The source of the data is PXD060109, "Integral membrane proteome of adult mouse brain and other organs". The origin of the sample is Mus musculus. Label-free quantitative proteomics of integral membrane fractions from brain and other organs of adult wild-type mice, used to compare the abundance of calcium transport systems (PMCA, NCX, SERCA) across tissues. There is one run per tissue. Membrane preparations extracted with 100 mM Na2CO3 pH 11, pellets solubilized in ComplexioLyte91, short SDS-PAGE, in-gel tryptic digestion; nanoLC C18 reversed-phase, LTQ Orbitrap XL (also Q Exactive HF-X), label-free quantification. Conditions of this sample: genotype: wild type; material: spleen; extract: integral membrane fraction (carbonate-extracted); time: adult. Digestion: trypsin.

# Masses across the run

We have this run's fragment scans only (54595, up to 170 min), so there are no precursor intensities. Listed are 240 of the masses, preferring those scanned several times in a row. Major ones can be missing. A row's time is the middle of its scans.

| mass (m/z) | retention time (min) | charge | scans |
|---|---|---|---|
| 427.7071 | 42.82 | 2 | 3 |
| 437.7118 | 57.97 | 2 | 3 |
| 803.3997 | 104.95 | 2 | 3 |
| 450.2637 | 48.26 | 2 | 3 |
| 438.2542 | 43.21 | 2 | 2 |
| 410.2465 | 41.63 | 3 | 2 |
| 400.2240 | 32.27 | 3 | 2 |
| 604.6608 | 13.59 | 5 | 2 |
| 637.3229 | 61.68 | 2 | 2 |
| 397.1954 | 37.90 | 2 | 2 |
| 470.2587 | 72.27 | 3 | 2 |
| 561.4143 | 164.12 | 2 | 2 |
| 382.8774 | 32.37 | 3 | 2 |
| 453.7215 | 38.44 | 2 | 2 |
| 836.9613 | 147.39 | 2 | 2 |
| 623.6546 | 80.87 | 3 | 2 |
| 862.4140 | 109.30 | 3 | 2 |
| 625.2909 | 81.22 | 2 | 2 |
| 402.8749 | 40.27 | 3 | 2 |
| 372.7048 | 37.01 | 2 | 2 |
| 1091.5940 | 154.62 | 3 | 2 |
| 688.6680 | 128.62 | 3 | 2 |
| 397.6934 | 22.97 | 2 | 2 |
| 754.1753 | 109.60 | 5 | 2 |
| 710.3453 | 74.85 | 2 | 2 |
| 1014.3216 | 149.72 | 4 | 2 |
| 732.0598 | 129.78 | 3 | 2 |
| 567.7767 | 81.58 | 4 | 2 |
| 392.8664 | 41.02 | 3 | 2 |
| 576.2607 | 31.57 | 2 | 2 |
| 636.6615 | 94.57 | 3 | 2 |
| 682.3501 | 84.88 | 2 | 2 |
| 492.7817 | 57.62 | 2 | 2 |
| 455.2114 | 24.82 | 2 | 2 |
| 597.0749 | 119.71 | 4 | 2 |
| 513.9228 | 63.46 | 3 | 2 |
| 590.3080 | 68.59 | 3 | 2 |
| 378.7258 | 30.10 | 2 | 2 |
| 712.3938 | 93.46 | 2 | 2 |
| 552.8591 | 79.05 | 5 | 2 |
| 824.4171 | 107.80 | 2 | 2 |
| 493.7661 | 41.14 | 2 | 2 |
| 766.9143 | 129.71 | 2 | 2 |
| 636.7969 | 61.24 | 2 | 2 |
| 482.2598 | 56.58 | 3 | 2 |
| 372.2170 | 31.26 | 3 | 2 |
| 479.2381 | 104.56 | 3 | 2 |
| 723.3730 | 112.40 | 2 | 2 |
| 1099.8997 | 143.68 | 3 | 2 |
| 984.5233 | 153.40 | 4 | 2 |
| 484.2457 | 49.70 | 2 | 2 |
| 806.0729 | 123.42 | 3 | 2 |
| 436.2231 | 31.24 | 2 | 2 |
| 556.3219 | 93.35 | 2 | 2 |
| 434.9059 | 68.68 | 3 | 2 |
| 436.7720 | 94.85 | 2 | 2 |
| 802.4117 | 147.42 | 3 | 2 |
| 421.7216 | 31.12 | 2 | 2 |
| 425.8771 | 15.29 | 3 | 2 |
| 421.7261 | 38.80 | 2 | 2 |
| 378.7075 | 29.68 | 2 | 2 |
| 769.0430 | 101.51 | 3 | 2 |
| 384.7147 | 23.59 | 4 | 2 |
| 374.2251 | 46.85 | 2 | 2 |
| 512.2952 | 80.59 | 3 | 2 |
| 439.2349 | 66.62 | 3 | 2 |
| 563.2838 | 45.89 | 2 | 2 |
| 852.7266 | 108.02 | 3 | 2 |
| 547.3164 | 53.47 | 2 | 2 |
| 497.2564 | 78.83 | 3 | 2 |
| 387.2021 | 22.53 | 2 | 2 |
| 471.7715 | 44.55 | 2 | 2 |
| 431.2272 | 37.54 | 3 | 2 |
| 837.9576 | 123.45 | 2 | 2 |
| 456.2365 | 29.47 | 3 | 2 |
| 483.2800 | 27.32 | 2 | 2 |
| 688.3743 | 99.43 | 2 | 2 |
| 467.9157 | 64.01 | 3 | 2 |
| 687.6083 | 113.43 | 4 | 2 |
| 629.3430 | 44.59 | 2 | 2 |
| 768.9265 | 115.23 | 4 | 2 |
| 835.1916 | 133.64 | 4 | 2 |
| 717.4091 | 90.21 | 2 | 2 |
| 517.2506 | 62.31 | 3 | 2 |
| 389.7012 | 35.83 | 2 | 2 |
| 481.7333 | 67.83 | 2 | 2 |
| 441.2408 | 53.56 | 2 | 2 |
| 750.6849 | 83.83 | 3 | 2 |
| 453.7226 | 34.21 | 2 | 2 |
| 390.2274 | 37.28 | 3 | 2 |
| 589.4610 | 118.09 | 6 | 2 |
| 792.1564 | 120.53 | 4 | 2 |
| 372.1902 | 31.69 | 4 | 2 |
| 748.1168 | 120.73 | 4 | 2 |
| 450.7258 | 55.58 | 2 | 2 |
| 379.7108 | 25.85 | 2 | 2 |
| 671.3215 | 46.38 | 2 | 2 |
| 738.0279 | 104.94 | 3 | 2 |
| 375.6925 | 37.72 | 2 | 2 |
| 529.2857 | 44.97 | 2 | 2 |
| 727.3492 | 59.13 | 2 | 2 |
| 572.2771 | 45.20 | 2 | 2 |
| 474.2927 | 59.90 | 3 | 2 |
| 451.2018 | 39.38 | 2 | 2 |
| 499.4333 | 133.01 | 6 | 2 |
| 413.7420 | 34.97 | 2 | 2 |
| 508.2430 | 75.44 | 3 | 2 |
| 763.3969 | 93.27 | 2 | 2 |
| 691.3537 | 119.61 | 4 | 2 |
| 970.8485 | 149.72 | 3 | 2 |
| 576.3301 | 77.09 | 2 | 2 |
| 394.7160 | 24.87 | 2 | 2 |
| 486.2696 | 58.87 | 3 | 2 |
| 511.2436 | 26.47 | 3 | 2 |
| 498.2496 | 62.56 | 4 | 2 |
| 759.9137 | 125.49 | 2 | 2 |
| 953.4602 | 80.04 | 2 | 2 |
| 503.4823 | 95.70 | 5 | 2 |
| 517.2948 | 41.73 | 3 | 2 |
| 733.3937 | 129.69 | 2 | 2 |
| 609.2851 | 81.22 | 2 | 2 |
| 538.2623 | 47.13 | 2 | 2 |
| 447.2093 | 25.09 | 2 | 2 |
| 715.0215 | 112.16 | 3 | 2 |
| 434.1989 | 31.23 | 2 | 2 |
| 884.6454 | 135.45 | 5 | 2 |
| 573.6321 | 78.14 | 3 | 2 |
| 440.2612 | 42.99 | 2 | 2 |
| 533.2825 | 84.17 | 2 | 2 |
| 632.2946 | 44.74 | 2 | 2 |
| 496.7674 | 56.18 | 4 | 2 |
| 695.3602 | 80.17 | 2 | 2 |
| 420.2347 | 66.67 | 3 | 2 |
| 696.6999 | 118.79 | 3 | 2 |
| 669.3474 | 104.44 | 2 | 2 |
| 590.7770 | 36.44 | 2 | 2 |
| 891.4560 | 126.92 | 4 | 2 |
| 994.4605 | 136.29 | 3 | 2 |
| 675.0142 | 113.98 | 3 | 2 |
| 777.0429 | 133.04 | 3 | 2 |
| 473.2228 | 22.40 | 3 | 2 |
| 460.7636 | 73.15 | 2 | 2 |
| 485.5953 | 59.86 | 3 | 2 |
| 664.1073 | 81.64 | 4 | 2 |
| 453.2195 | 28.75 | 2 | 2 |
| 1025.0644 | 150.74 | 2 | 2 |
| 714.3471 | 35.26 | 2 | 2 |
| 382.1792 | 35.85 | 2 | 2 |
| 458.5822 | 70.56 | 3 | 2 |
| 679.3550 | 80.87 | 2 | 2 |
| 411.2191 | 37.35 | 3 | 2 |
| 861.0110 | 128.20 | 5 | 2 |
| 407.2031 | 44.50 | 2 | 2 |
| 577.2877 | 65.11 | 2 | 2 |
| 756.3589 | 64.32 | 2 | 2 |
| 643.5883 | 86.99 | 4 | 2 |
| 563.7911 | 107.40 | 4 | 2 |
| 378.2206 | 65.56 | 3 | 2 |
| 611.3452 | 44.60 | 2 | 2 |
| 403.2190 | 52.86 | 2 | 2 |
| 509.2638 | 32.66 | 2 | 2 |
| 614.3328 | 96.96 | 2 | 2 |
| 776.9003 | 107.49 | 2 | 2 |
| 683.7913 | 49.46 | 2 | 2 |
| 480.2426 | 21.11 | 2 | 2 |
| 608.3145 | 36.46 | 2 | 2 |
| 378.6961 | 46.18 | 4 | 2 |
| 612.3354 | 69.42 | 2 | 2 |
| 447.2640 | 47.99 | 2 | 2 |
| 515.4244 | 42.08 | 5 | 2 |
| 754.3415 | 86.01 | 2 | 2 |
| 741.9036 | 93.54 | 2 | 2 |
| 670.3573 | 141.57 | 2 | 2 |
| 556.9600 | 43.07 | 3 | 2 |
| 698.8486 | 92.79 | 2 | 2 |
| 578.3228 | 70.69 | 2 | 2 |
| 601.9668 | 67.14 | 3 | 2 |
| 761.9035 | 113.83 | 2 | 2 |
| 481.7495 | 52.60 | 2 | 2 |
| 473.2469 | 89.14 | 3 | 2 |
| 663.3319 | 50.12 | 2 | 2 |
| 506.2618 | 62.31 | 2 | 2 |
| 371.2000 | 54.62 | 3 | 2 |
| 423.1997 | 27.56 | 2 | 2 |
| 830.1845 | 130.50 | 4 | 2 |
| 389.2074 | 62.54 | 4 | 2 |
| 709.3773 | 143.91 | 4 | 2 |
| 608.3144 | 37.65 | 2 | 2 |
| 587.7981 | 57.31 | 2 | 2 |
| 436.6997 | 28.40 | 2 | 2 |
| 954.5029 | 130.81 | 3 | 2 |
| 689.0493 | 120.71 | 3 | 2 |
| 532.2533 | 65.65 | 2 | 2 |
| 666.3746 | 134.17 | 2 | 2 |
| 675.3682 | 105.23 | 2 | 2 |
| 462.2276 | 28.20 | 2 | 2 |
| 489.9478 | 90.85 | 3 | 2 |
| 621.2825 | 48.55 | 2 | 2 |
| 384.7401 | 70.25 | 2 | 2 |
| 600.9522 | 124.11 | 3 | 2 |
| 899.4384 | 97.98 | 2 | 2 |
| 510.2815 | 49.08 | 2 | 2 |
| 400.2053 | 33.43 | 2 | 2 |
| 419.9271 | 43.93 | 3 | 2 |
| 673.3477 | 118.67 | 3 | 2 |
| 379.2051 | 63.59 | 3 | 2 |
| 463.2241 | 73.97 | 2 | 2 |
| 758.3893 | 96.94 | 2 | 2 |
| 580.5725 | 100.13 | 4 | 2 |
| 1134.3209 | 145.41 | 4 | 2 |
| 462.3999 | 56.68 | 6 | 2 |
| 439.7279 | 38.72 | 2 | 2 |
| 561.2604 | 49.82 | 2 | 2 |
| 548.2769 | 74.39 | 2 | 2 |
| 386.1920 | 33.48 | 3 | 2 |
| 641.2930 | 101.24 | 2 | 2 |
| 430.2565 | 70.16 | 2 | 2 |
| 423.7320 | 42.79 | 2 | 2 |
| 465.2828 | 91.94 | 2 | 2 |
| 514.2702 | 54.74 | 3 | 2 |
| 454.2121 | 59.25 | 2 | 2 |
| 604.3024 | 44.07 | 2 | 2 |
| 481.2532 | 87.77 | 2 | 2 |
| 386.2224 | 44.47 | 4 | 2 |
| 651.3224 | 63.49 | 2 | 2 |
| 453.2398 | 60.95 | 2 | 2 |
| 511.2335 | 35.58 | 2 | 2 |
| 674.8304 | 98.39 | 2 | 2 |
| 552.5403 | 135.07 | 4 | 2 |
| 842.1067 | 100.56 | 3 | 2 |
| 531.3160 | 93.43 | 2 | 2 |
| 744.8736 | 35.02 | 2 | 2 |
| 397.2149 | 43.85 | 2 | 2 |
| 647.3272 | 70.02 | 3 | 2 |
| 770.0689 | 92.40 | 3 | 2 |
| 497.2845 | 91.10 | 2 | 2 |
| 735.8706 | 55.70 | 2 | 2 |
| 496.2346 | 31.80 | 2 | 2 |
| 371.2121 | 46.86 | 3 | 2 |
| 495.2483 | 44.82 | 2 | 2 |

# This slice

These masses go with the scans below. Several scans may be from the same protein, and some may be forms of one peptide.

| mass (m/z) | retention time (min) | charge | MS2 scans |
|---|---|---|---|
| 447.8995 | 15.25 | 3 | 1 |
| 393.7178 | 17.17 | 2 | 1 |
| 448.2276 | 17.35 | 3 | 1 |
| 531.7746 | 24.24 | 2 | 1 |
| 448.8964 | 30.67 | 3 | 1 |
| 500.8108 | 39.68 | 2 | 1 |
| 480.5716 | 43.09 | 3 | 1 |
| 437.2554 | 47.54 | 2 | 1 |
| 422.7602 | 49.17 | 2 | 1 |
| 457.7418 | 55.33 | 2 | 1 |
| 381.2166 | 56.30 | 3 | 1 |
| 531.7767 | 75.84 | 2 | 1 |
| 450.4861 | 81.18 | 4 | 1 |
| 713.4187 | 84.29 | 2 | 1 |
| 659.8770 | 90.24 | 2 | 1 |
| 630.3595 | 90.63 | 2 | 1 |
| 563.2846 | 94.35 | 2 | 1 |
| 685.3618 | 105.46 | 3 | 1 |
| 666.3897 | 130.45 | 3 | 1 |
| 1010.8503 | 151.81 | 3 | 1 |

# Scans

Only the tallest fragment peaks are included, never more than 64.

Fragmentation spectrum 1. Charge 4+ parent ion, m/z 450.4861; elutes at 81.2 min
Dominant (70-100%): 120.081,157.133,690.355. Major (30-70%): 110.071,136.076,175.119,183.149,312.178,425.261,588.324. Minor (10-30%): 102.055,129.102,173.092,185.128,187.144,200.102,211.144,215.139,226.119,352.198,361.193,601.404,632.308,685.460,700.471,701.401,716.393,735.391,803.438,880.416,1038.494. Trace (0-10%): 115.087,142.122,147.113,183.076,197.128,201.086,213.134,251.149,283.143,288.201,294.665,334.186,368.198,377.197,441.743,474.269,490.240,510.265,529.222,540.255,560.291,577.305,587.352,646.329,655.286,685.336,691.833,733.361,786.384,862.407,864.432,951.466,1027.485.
Assignments: y1+ +R at 175.12; y2+ +H at 312.18; y3+ +I at 425.26; y3++ at 213.13; y4+ +Y at 588.32; y4++ at 294.67; y5+ +F at 735.39; y5++ at 368.20; y6+ +E at 864.43; y7+ +S at 951.47; y8+ +S at 1038.49; y10++ +PQ at 632.31; b2+ +AL at 185.13; y11-H2O++ at 691.83; a2+ at 157.13; int. LT-CO at 187.14; int. LT-H2O at 197.13; int. LT at 215.14; int. PQ at 226.12; int. LH at 251.15; int. TLH-H2O at 334.19; int. TLH at 352.20; int. PQSSE at 529.22; imm(E) at 102.06; imm(H) at 110.07; imm(F) at 120.08; imm(Y) at 136.08
Assignment: ALTLHPQSSEFYIHR
Estimated confidence: firm, 99%
Protein: Fc receptor-like protein 5 (Fcrl5, Q68SN8)

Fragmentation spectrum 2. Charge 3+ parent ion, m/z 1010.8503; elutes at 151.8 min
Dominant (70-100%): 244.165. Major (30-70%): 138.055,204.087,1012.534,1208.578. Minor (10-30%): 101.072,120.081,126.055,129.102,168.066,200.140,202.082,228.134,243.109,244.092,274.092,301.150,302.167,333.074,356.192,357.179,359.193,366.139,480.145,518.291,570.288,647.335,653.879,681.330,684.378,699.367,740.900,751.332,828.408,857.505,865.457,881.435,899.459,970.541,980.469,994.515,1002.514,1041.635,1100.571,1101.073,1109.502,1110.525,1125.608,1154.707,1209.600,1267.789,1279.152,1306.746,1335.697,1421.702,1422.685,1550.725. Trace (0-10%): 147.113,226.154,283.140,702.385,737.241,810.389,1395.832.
Assignments: y1+ +K at 147.11; y2+ +P at 244.17; y3+ +D at 359.19; y6+ +MLV at 702.39; y7+ +Y at 865.46; y8+ +D at 980.47; y9+ +E at 1109.50; y10+ +V at 1208.58; y12+ +NV at 1421.70; y13+ +E at 1550.73; b6+ at 699.37; b7+ +E at 828.41; b8+ +A at 899.46; b9+ +L at 1012.53; b10+ +I at 1125.61; b13++ +QNL at 740.90; y1-H2O+ at 129.10; y2-H2O+ at 226.15; y6-H2O+ at 684.38; y22-NH3++ at 1279.15; b7-H2O+ at 810.39; b8-H2O+ at 881.44; b9-H2O+ at 994.52; a3+ at 301.15; int. NL-CO at 200.14; int. NL at 228.13; int. QN at 243.11; int. EN at 244.09; int. IQN at 356.19; int. NLE at 357.18; imm(Q) at 101.07
Assignment: EAQKELEALIQNLENVVEDYMLVDPK
Estimated confidence: firm, 99%
Protein: Vigilin (Hdlbp, Q8VDJ3)

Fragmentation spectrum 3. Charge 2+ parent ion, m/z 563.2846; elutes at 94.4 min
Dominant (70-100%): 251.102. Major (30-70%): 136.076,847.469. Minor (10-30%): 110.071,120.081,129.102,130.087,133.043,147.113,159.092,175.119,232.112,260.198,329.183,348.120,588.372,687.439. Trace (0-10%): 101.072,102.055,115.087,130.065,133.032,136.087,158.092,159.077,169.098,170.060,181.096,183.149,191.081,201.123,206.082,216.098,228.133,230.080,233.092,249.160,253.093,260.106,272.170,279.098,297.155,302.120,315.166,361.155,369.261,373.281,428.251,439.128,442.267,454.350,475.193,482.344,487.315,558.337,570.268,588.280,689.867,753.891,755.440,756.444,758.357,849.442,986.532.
Assignments: y1+ +K at 147.11; y2+ +I at 260.20; y3+ +L at 373.28; y5+ +TN at 588.37; y6+ +V at 687.44; y7+ +C[+57.0215] at 847.47; b2+ +DY at 279.10; b3+ +C[+57.0215] at 439.13; y1-H2O+ at 129.10; y1-NH3+ at 130.09; a2+ at 251.10; int. VT at 201.12; int. TN at 216.10; int. NL at 228.13; int. C[+57.0215]V-CO at 232.11; int. C[+57.0215]V at 260.11; int. VTN-H2O at 297.16; int. VTN at 315.17; int. TNL at 329.18; int. C[+57.0215]VT at 361.16; int. VTNL at 428.25; int. TNLI at 442.27; int. C[+57.0215]VTN at 475.19; imm(C(cam)) at 133.04; imm(Y) at 136.08
Assignment: DYC[+57.0215]VTNLIK
Estimated confidence: firm, 99%
Protein: GTP-binding protein (Ifi47, Q61635)

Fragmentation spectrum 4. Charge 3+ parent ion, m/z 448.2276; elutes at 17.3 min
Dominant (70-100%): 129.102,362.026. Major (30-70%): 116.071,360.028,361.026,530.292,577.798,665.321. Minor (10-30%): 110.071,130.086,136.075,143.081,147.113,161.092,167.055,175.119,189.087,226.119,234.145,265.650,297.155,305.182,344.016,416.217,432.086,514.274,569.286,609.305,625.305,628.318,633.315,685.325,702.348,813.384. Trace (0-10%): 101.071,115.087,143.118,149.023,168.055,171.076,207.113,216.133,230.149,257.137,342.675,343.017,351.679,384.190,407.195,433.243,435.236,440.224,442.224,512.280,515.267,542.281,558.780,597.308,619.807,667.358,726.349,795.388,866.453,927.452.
Assignments: y1+ +K at 147.11; y2+ +S at 234.15; y3+ +A at 305.18; y4+ +Q at 433.24; y5+ +P at 530.29; y5++ at 265.65; y9+ at 927.45; y10++ +R at 542.28; y11++ +A at 577.80; y12++ +T at 628.32; b2+ +ST at 189.09; b7+ at 685.33; b8+ +Q at 813.38; b8++ at 407.20; y1-H2O+ at 129.10; y1-NH3+ at 130.09; y2-H2O+ at 216.13; y4-NH3+ at 416.22; y5-H2O+ at 512.28; y5-NH3++ at 257.14; y11-NH3++ at 569.29; y12-NH3++ at 619.81; b2-H2O+ at 171.08; a2+ at 161.09; parent-H2O+++ at 442.22; int. PQA at 297.16; int. PQAS at 384.19; int. ARPN[+0.9840] at 440.22; imm(Q) at 101.07
Assignment: STARPN[+0.9840]GQPQASK
Estimated confidence: firm, 98%
Protein: Ras-related protein Rab-5B (Rab5b, P61021)

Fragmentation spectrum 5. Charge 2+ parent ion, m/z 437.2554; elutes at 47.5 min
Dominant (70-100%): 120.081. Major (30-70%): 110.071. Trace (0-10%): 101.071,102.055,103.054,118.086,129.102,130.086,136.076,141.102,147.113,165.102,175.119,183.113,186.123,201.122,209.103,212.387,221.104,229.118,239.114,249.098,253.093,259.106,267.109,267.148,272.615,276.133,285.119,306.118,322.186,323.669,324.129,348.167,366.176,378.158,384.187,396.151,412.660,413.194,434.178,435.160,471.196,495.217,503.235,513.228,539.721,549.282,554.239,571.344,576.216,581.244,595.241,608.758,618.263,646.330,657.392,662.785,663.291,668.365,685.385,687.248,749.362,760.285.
Assignments: b5+ at 571.34; b6+ +N at 685.39; b6-NH3+ at 668.37; a6+ at 657.39; imm(E) at 102.06
Assignment: KIETVNVA
Estimated confidence: good, 90%
Protein: GTP-binding protein (Ifi47, Q61635)

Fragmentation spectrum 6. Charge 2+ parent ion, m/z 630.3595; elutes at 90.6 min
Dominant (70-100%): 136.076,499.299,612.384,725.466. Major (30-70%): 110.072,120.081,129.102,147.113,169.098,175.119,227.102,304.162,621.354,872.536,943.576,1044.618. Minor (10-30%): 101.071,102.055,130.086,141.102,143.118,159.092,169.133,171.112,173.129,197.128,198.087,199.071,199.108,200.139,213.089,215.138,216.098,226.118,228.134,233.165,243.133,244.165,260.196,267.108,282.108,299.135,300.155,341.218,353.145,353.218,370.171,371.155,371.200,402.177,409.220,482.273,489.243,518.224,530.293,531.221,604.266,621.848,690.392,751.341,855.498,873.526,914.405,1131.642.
Assignments: y1+ +R at 175.12; y4+ +PVQ at 499.30; y5+ +I at 612.38; y6+ +I at 725.47; y7+ +F at 872.54; y8+ +A at 943.58; y9+ +T at 1044.62; y10+ +S at 1131.64; b2+ +QS at 216.10; y4-NH3+ at 482.27; y7-NH3+ at 855.50; b2-H2O+ at 198.09; b2-NH3+ at 199.07; b3-H2O+ at 299.14; b4-H2O+ at 370.17; b4-NH3+ at 371.16; b5-NH3+ at 518.22; a1+ at 101.07; parent-H2O++ at 621.35; parent-NH3++ at 621.85; int. PV-CO at 169.13; int. PV at 197.13; int. VQ-CO at 200.14; int. VQ at 228.13; imm(F) at 120.08
Assignment: QSTAFIIPVQR
Estimated confidence: firm, 99%
Protein: Fc receptor-like protein 5 (Fcrl5, Q68SN8)

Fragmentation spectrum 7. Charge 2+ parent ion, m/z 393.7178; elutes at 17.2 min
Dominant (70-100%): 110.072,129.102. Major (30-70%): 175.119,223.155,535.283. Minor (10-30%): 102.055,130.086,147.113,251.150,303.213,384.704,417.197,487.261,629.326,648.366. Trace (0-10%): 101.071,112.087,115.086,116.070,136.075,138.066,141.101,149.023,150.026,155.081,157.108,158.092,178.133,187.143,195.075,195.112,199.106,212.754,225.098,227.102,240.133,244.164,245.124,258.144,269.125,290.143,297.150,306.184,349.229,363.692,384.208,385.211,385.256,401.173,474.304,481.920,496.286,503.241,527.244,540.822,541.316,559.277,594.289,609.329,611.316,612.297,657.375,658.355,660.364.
Assignments: no ion series assigned
Assignment: no confident match

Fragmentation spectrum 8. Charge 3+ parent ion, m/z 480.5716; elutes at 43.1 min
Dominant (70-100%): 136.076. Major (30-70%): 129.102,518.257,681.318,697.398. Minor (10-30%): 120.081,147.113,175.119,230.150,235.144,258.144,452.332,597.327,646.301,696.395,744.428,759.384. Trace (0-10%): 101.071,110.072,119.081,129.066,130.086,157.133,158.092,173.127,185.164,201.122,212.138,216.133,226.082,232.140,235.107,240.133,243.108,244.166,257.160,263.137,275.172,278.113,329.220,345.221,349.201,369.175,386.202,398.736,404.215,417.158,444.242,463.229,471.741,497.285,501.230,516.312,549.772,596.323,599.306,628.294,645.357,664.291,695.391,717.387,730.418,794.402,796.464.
Assignments: y1+ +K at 147.11; y2+ +Q at 275.17; y3+ +E at 404.22; y4+ +N at 518.26; y5+ +Y at 681.32; y6+ +L at 794.40; b2+ +TK at 230.15; b3+ +V at 329.22; b4+ +D at 444.24; b6+ +SD at 646.30; b7+ +L at 759.38; y1-H2O+ at 129.10; y1-NH3+ at 130.09; y2-H2O+ at 257.16; y2-NH3+ at 258.14; y3-H2O+ at 386.20; y4-NH3+ at 501.23; y5-NH3+ at 664.29; b2-H2O+ at 212.14; b6-H2O+ at 628.29; int. YN at 278.11; int. VDSD at 417.16; imm(Q) at 101.07; imm(Y) at 136.08
Assignment: TKVDSDLYNEQK
Estimated confidence: firm, 99%
Protein: GTP-binding protein (Ifi47, Q61635)

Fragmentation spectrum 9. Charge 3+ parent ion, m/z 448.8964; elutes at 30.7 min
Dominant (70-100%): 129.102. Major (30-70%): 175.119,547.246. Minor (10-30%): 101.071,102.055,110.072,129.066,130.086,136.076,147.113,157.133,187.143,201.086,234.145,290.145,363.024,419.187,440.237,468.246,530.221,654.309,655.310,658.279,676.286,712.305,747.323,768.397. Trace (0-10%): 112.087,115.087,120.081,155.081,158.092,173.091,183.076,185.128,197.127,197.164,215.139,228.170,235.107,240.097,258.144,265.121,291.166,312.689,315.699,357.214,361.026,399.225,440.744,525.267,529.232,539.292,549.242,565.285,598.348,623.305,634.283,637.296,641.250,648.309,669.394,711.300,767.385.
Assignments: y1+ +R at 175.12; y2+ +D at 290.15; y3+ +E at 419.19; y4+ +Q at 547.25; y5+ +E at 676.29; y6+ +A at 747.32; y10++ at 623.31; b2+ +VK at 228.17; b3+ +E at 357.21; b5+ +LQ at 598.35; b6+ +A at 669.39; y1-NH3+ at 158.09; y4-H2O+ at 529.23; y4-NH3+ at 530.22; y4-H2O++ at 265.12; y5-H2O+ at 658.28; b5-NH3++ at 291.17; imm(Q) at 101.07; imm(E) at 102.06; imm(R-NH3) at 112.09
Assignment: VKELQAEQEDR
Estimated confidence: firm, 99%
Protein: Vigilin (Hdlbp, Q8VDJ3)

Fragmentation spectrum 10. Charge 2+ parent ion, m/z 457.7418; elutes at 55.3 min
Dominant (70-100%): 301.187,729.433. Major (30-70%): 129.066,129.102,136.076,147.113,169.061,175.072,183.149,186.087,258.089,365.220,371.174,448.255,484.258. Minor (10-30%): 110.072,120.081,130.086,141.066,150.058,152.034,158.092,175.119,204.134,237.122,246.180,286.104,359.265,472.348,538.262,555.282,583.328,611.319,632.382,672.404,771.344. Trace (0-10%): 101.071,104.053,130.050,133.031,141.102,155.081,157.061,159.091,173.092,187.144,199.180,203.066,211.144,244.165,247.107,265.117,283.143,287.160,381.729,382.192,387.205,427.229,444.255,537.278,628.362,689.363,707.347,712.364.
Assignments: no ion series assigned
Assignment: no peptide assigned

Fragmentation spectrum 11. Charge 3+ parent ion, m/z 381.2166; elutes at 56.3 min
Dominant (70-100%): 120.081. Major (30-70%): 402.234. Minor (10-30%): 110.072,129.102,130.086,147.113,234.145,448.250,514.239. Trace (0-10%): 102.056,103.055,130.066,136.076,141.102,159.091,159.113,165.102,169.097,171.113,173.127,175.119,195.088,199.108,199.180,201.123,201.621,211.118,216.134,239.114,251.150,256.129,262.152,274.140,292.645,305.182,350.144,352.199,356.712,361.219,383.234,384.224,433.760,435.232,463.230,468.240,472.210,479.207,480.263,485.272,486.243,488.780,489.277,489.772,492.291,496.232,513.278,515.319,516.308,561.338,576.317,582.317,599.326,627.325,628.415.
Assignments: y1+ +K at 147.11; y2+ +S at 234.15; y3+ +A at 305.18; y4+ +P at 402.23; y4++ at 201.62; y5+ +I at 515.32; y7++ +HI at 383.23; y8++ +T at 433.76; b4+ at 514.24; b5+ +I at 627.33; y1-H2O+ at 129.10; y1-NH3+ at 130.09; y2-H2O+ at 216.13; y4-H2O+ at 384.22; y9-H2O++ at 488.78; y9-NH3++ at 489.28; b4-H2O+ at 496.23; a4+ at 486.24; a5+ at 599.33; int. PA-CO at 141.10; int. PA at 169.10; int. TH-CO at 211.12; int. TH at 239.11; int. HI at 251.15; int. PAS at 256.13; int. THI at 352.20; imm(H) at 110.07; imm(F) at 120.08
Assignment: FQTHIIPASK
Estimated confidence: firm, 99%
Protein: Fc receptor-like protein 5 (Fcrl5, Q68SN8)
Apparently also in the isolation window: KENLPLSVSR/3 at m/z 381.56, with y1+ at 175.12; y2+ at 262.15; y3+ at 361.22; y4+ at 448.25; b4+ at 485.27; y5+ at 561.34

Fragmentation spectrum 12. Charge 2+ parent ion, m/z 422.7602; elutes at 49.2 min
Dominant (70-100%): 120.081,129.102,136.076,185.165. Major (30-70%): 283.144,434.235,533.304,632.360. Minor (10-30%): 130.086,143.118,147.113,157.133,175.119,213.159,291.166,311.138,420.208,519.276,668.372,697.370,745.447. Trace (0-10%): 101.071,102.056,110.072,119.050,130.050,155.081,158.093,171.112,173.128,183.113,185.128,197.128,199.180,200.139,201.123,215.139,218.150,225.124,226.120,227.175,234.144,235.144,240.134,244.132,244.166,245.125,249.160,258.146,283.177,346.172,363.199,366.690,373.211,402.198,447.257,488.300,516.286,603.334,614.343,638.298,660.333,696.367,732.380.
Assignments: y1+ +K at 147.11; y2+ +S at 234.14; y3+ +G at 291.17; y4+ +E at 420.21; y5+ +V at 519.28; y6+ +L at 632.36; y7+ +I at 745.45; b2+ +VI at 213.16; y1-H2O+ at 129.10; y1-NH3+ at 130.09; y4-H2O+ at 402.20; a2+ at 185.17; imm(E) at 102.06
Assignment: VILVEGSK
Estimated confidence: firm, 99%
Protein: Protoporphyrinogen oxidase (Ppox, P51175)

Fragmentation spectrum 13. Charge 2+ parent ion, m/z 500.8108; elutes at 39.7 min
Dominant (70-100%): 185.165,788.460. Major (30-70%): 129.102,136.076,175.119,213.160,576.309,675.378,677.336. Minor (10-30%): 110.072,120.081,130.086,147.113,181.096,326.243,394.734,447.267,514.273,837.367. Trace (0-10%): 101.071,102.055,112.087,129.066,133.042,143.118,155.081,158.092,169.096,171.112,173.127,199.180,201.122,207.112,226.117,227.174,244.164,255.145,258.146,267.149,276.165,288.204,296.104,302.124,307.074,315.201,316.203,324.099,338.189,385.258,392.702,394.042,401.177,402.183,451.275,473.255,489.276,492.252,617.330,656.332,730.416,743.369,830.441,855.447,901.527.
Against scan 12, the neutral mass is about 156.10 Da heavier. Shared peaks include that scan's b2+. Moved by the same mass: scan 12's y3+ to 447.27 (y4+ here), y4+ to 576.31 (y5+ here), y5+ to 675.38 (y6+ here), y6+ to 788.46 (y7+ here).
Assignments: y1+ +R at 175.12; y4+ +GSK at 447.27; y5+ +E at 576.31; y6+ +V at 675.38; y6++ at 338.19; y7+ +L at 788.46; y7++ at 394.73; y8++ +I at 451.28; b2+ +VI at 213.16; b3+ +L at 326.24; y1-NH3+ at 158.09; a2+ at 185.17; int. IL-CO at 199.18; int. IL at 227.17; imm(E) at 102.06; imm(R-NH3) at 112.09
Assignment: VILVEGSKR
Estimated confidence: firm, 99%
Protein: Protoporphyrinogen oxidase (Ppox, P51175)

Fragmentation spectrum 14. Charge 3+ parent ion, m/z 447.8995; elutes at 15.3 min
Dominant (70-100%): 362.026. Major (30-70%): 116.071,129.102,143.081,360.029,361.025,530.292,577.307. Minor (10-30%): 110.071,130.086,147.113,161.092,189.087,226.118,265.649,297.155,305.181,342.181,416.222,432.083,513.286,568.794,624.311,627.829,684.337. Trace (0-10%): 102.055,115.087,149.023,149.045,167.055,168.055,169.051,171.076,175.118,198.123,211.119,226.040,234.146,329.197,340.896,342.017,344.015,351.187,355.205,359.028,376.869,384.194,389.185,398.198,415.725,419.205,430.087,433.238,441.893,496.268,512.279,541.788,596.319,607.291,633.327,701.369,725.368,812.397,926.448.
Compared with scan 4, this peptide measures about 0.98 Da lighter. Shared peaks include scan 4's b2+, y1+, y2+, y3+, y4+, y5+ and y5++. Moved by the same mass, divided by the ion's charge: that scan's b7+ to 684.34, b8+ to 812.40, y10++ to 541.79, y11++ to 577.31, y12++ to 627.83.
Assignments: y1+ +K at 147.11; y2+ +S at 234.15; y3+ +A at 305.18; y4+ +Q at 433.24; y5+ +P at 530.29; y5++ at 265.65; y10++ at 541.79; y11++ +A at 577.31; y12++ +T at 627.83; b2+ +ST at 189.09; b4+ +AR at 416.22; b5+ +P at 513.29; b7+ +NG at 684.34; b8+ +Q at 812.40; y1-H2O+ at 129.10; y1-NH3+ at 130.09; y5-H2O+ at 512.28; y11-NH3++ at 568.79; b2-H2O+ at 171.08; b8-NH3++ at 398.20; a2+ at 161.09; parent-H2O+++ at 441.89; int. PQA at 297.16
Assignment: STARPNGQPQASK
Estimated confidence: firm, 99%
Protein: Ras-related protein Rab-5B (Rab5b, P61021)

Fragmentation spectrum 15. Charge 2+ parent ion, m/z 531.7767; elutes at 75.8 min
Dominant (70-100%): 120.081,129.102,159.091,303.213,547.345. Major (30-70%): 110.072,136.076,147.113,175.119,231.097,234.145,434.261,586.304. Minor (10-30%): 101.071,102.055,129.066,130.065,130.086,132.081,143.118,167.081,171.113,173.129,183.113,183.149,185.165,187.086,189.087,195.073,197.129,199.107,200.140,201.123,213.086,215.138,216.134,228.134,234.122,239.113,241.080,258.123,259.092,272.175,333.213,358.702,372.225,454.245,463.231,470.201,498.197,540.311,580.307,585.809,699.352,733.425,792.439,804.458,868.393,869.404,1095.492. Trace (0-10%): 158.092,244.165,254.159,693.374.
Assignments: y1+ +K at 147.11; y2+ +S at 234.15; y3+ +V at 333.21; y4+ +T at 434.26; y5+ +I at 547.35; y6+ +W at 733.43; y7+ +A at 804.46; b2+ +EE at 259.09; y1-H2O+ at 129.10; y1-NH3+ at 130.09; y2-H2O+ at 216.13; y6-NH3++ at 358.70; b2-H2O+ at 241.08; b4-H2O+ at 498.20; a1+ at 102.06; a2+ at 231.10; imm(W) at 159.09
Assignment: EEAWITVSK
Estimated confidence: firm, 99%
Protein: Cytochrome P450 20A1 (Cyp20a1, Q8BKE6)

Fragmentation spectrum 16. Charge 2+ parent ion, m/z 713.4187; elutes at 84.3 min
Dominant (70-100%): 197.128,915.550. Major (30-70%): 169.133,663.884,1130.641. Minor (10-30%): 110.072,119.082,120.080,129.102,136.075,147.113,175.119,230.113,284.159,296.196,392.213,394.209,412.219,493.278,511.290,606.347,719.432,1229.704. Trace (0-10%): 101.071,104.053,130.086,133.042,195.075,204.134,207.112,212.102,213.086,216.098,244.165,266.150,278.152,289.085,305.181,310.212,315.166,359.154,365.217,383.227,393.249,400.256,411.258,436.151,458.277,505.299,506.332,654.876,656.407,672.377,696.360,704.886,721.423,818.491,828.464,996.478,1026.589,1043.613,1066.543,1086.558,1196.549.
Assignments: y1+ +K at 147.11; y2+ +G at 204.13; y3+ +T at 305.18; y4+ +S at 392.21; y5+ +L at 505.30; y6+ +T at 606.35; y7+ +L at 719.43; y8+ +V at 818.49; y9+ +P at 915.55; y9++ at 458.28; y10+ +Q at 1043.61; y11+ +S at 1130.64; y12+ +V at 1229.70; y13++ +P at 663.88; b2+ +VP at 197.13; b3+ +V at 296.20; b4+ +S at 383.23; b5+ +Q at 511.29; y1-H2O+ at 129.10; y1-NH3+ at 130.09; y10-NH3+ at 1026.59; y13-H2O++ at 654.88; b4-H2O+ at 365.22; b5-H2O+ at 493.28; a2+ at 169.13; int. SQ at 216.10; int. PVS-H2O at 266.15; int. PVS at 284.16; int. PVL at 310.21; int. VSQ at 315.17; int. PVLT at 411.26; int. PVSQ at 412.22; imm(Q) at 101.07
Assignment: VPVSQPVLTLSTGK
Estimated confidence: firm, 99%
Protein: Fc receptor-like protein 5 (Fcrl5, Q68SN8)

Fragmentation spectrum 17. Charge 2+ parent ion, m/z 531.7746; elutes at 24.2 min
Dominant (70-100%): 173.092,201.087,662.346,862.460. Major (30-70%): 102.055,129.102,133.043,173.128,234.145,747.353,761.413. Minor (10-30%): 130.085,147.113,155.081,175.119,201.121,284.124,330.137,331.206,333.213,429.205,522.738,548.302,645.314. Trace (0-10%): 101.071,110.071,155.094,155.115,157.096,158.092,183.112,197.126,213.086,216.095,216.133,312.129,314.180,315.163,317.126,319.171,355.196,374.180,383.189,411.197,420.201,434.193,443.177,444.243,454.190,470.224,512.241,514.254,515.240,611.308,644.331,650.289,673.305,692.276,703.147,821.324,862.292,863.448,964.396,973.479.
Assignments: y1+ +K at 147.11; y2+ +S at 234.15; y3+ +V at 333.21; y5+ +SQ at 548.30; y6+ +N at 662.35; y7+ +V at 761.41; y8+ +T at 862.46; b2+ +AE at 201.09; b5+ +TVN at 515.24; y1-H2O+ at 129.10; y1-NH3+ at 130.09; y2-H2O+ at 216.13; y4-NH3+ at 444.24; y6-H2O+ at 644.33; y6-NH3+ at 645.31; b3-H2O+ at 284.12; b4-H2O+ at 383.19; a2+ at 173.09; int. TV-CO at 173.13; int. TV-H2O at 183.11; int. TV at 201.12; int. TVN at 315.16; imm(Q) at 101.07; imm(E) at 102.06
Assignment: AETVNSQVSK
Estimated confidence: firm, 99%
Protein: Fc receptor-like protein 5 (Fcrl5, Q68SN8)

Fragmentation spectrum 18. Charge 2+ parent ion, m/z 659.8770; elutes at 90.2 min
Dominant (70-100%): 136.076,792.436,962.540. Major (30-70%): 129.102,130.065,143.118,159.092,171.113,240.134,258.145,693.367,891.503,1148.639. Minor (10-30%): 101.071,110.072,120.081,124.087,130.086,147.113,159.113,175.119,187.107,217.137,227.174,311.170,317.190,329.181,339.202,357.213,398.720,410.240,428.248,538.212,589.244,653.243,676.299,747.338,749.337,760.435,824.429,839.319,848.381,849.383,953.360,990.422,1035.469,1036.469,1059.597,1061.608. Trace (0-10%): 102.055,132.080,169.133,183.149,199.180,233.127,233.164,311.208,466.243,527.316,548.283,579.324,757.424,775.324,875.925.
Assignments: y1+ +R at 175.12; y3+ +QY at 466.24; y4+ +L at 579.32; y5+ +N at 693.37; y6+ +V at 792.44; y7+ +V at 891.50; y8+ +A at 962.54; y9+ +V at 1061.61; y10+ +S at 1148.64; b2+ +AV at 171.11; b3+ +S at 258.15; b4+ +V at 357.21; b5+ +A at 428.25; b6+ +V at 527.32; b3-H2O+ at 240.13; b4-H2O+ at 339.20; b5-H2O+ at 410.24; a2+ at 143.12; int. VS-CO at 159.11; int. VS at 187.11; imm(Q) at 101.07; imm(Y) at 136.08
Assignment: AVSVAVVNLQYR
Estimated confidence: firm, 99%
Protein: Protoporphyrinogen oxidase (Ppox, P51175)

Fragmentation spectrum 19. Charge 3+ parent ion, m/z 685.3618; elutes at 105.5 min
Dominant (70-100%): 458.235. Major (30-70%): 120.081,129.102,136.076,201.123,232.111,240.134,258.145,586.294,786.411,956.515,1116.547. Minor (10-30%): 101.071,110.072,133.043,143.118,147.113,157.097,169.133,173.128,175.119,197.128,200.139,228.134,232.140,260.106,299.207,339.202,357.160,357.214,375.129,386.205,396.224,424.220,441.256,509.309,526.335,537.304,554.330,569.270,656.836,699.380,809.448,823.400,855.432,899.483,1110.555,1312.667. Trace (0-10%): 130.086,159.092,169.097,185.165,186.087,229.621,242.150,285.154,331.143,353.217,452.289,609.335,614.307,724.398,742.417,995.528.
Assignments: y1+ +R at 175.12; y2+ +G at 232.14; y4+ +PE at 458.24; y4++ at 229.62; y5+ +Q at 586.29; y6+ +L at 699.38; y7+ +S at 786.41; y9+ +GL at 956.52; y10+ +C[+57.0215] at 1116.55; y12+ +PV at 1312.67; y12++ at 656.84; b2+ +GV at 157.10; b3+ +T at 258.15; b4+ +V at 357.21; y5-NH3+ at 569.27; b3-H2O+ at 240.13; b4-H2O+ at 339.20; b5-H2O+ at 452.29; b8-H2O+ at 724.40; a2+ at 129.10; int. PV-CO at 169.13; int. VT-CO at 173.13; int. GQ at 186.09; int. PV at 197.13; int. VT at 201.12; int. VC[+57.0215]-CO at 232.11; int. LQ at 242.15; int. VC[+57.0215] at 260.11; int. C[+57.0215]GL at 331.14; int. PVC[+57.0215] at 357.16; int. LSGQ at 386.21; imm(Q) at 101.07; imm(C(cam)) at 133.04
Assignment: GVTVLSGQPVC[+57.0215]GLSLQPEGR
Estimated confidence: firm, 99%
Protein: Protoporphyrinogen oxidase (Ppox, P51175)

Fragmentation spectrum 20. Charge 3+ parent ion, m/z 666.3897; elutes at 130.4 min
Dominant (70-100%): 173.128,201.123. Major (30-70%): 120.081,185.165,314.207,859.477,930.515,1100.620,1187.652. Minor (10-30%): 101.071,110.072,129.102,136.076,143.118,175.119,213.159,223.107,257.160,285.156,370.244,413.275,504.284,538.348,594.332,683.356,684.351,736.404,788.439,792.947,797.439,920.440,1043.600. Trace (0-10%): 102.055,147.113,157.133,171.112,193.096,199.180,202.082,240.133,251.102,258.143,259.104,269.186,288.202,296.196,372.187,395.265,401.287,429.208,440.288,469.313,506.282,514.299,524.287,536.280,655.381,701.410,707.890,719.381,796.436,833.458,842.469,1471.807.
Assignments: y1+ +R at 175.12; y2+ +I at 288.20; y3+ +L at 401.29; y4+ +H at 538.35; y5+ +Y at 701.41; y6+ +S at 788.44; y7+ +A at 859.48; y8+ +A at 930.52; y9+ +L at 1043.60; y10+ +G at 1100.62; y11+ +S at 1187.65; y11++ at 594.33; y14++ +GGI at 707.89; y15+ +G at 1471.81; y15++ at 736.40; y16++ +L at 792.95; b2+ +TV at 201.12; b3+ +I at 314.21; b4+ +V at 413.28; b3-H2O+ at 296.20; b4-H2O+ at 395.27; a2+ at 173.13; int. LG-CO at 143.12; int. LG at 171.11; int. VI-CO at 185.17; int. VI at 213.16; int. SY-CO at 223.11; int. GIS-H2O at 240.13; int. SY at 251.10; int. GIS at 258.14; int. LGGG at 285.16; imm(H) at 110.07; imm(Y) at 136.08
Assignment: TVIVLGGGISGLAASYHLIR
Estimated confidence: firm, 99%
Protein: Protoporphyrinogen oxidase (Ppox, P51175)

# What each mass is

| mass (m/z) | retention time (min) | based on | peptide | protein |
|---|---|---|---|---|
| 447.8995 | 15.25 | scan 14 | STARPNGQPQASK | Rab5b |
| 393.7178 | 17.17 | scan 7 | unlabelled | - |
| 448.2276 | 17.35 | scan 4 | STARPN[+0.9840]GQPQASK | Rab5b |
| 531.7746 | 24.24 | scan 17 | AETVNSQVSK | Fcrl5 |
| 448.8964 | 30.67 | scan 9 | VKELQAEQEDR | Hdlbp |
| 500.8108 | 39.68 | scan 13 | VILVEGSKR | Ppox |
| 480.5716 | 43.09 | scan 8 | TKVDSDLYNEQK | Ifi47 |
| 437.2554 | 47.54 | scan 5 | KIETVNVA | Ifi47 |
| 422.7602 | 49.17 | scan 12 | VILVEGSK | Ppox |
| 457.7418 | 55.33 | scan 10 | unlabelled | - |
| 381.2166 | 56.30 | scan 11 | FQTHIIPASK | Fcrl5 |
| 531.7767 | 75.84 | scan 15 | EEAWITVSK | Cyp20a1 |
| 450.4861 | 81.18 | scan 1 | ALTLHPQSSEFYIHR | Fcrl5 |
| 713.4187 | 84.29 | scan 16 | VPVSQPVLTLSTGK | Fcrl5 |
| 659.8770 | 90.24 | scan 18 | AVSVAVVNLQYR | Ppox |
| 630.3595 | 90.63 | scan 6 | QSTAFIIPVQR | Fcrl5 |
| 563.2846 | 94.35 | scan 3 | DYC[+57.0215]VTNLIK | Ifi47 |
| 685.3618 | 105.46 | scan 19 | GVTVLSGQPVC[+57.0215]GLSLQPEGR | Ppox |
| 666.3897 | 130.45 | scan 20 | TVIVLGGGISGLAASYHLIR | Ppox |
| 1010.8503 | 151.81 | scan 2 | EAQKELEALIQNLENVVEDYMLVDPK | Hdlbp |

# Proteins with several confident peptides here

- Scans 1, 6, 11, 16 and 17: 5 peptides of Fc receptor-like protein 5 (Fcrl5, Q68SN8). These scans cover residues 156-170, 279-299, 304-313 and 393-406 of its 596 residues.
- Scans 2 and 9: 2 peptides of Vigilin (Hdlbp, Q8VDJ3). These scans cover residues 785-810 and 1038-1048 of its 1268 residues.
- Scans 3, 5 and 8: 3 peptides of GTP-binding protein (Ifi47, Q61635). These scans cover residues 188-199, 216-224 and 413-420 of its 420 residues.
- Scans 12, 13, 18, 19 and 20: 5 peptides of Protoporphyrinogen oxidase (Ppox, P51175). These scans cover residues 4-23, 30-38, 248-267 and 311-322 of its 477 residues.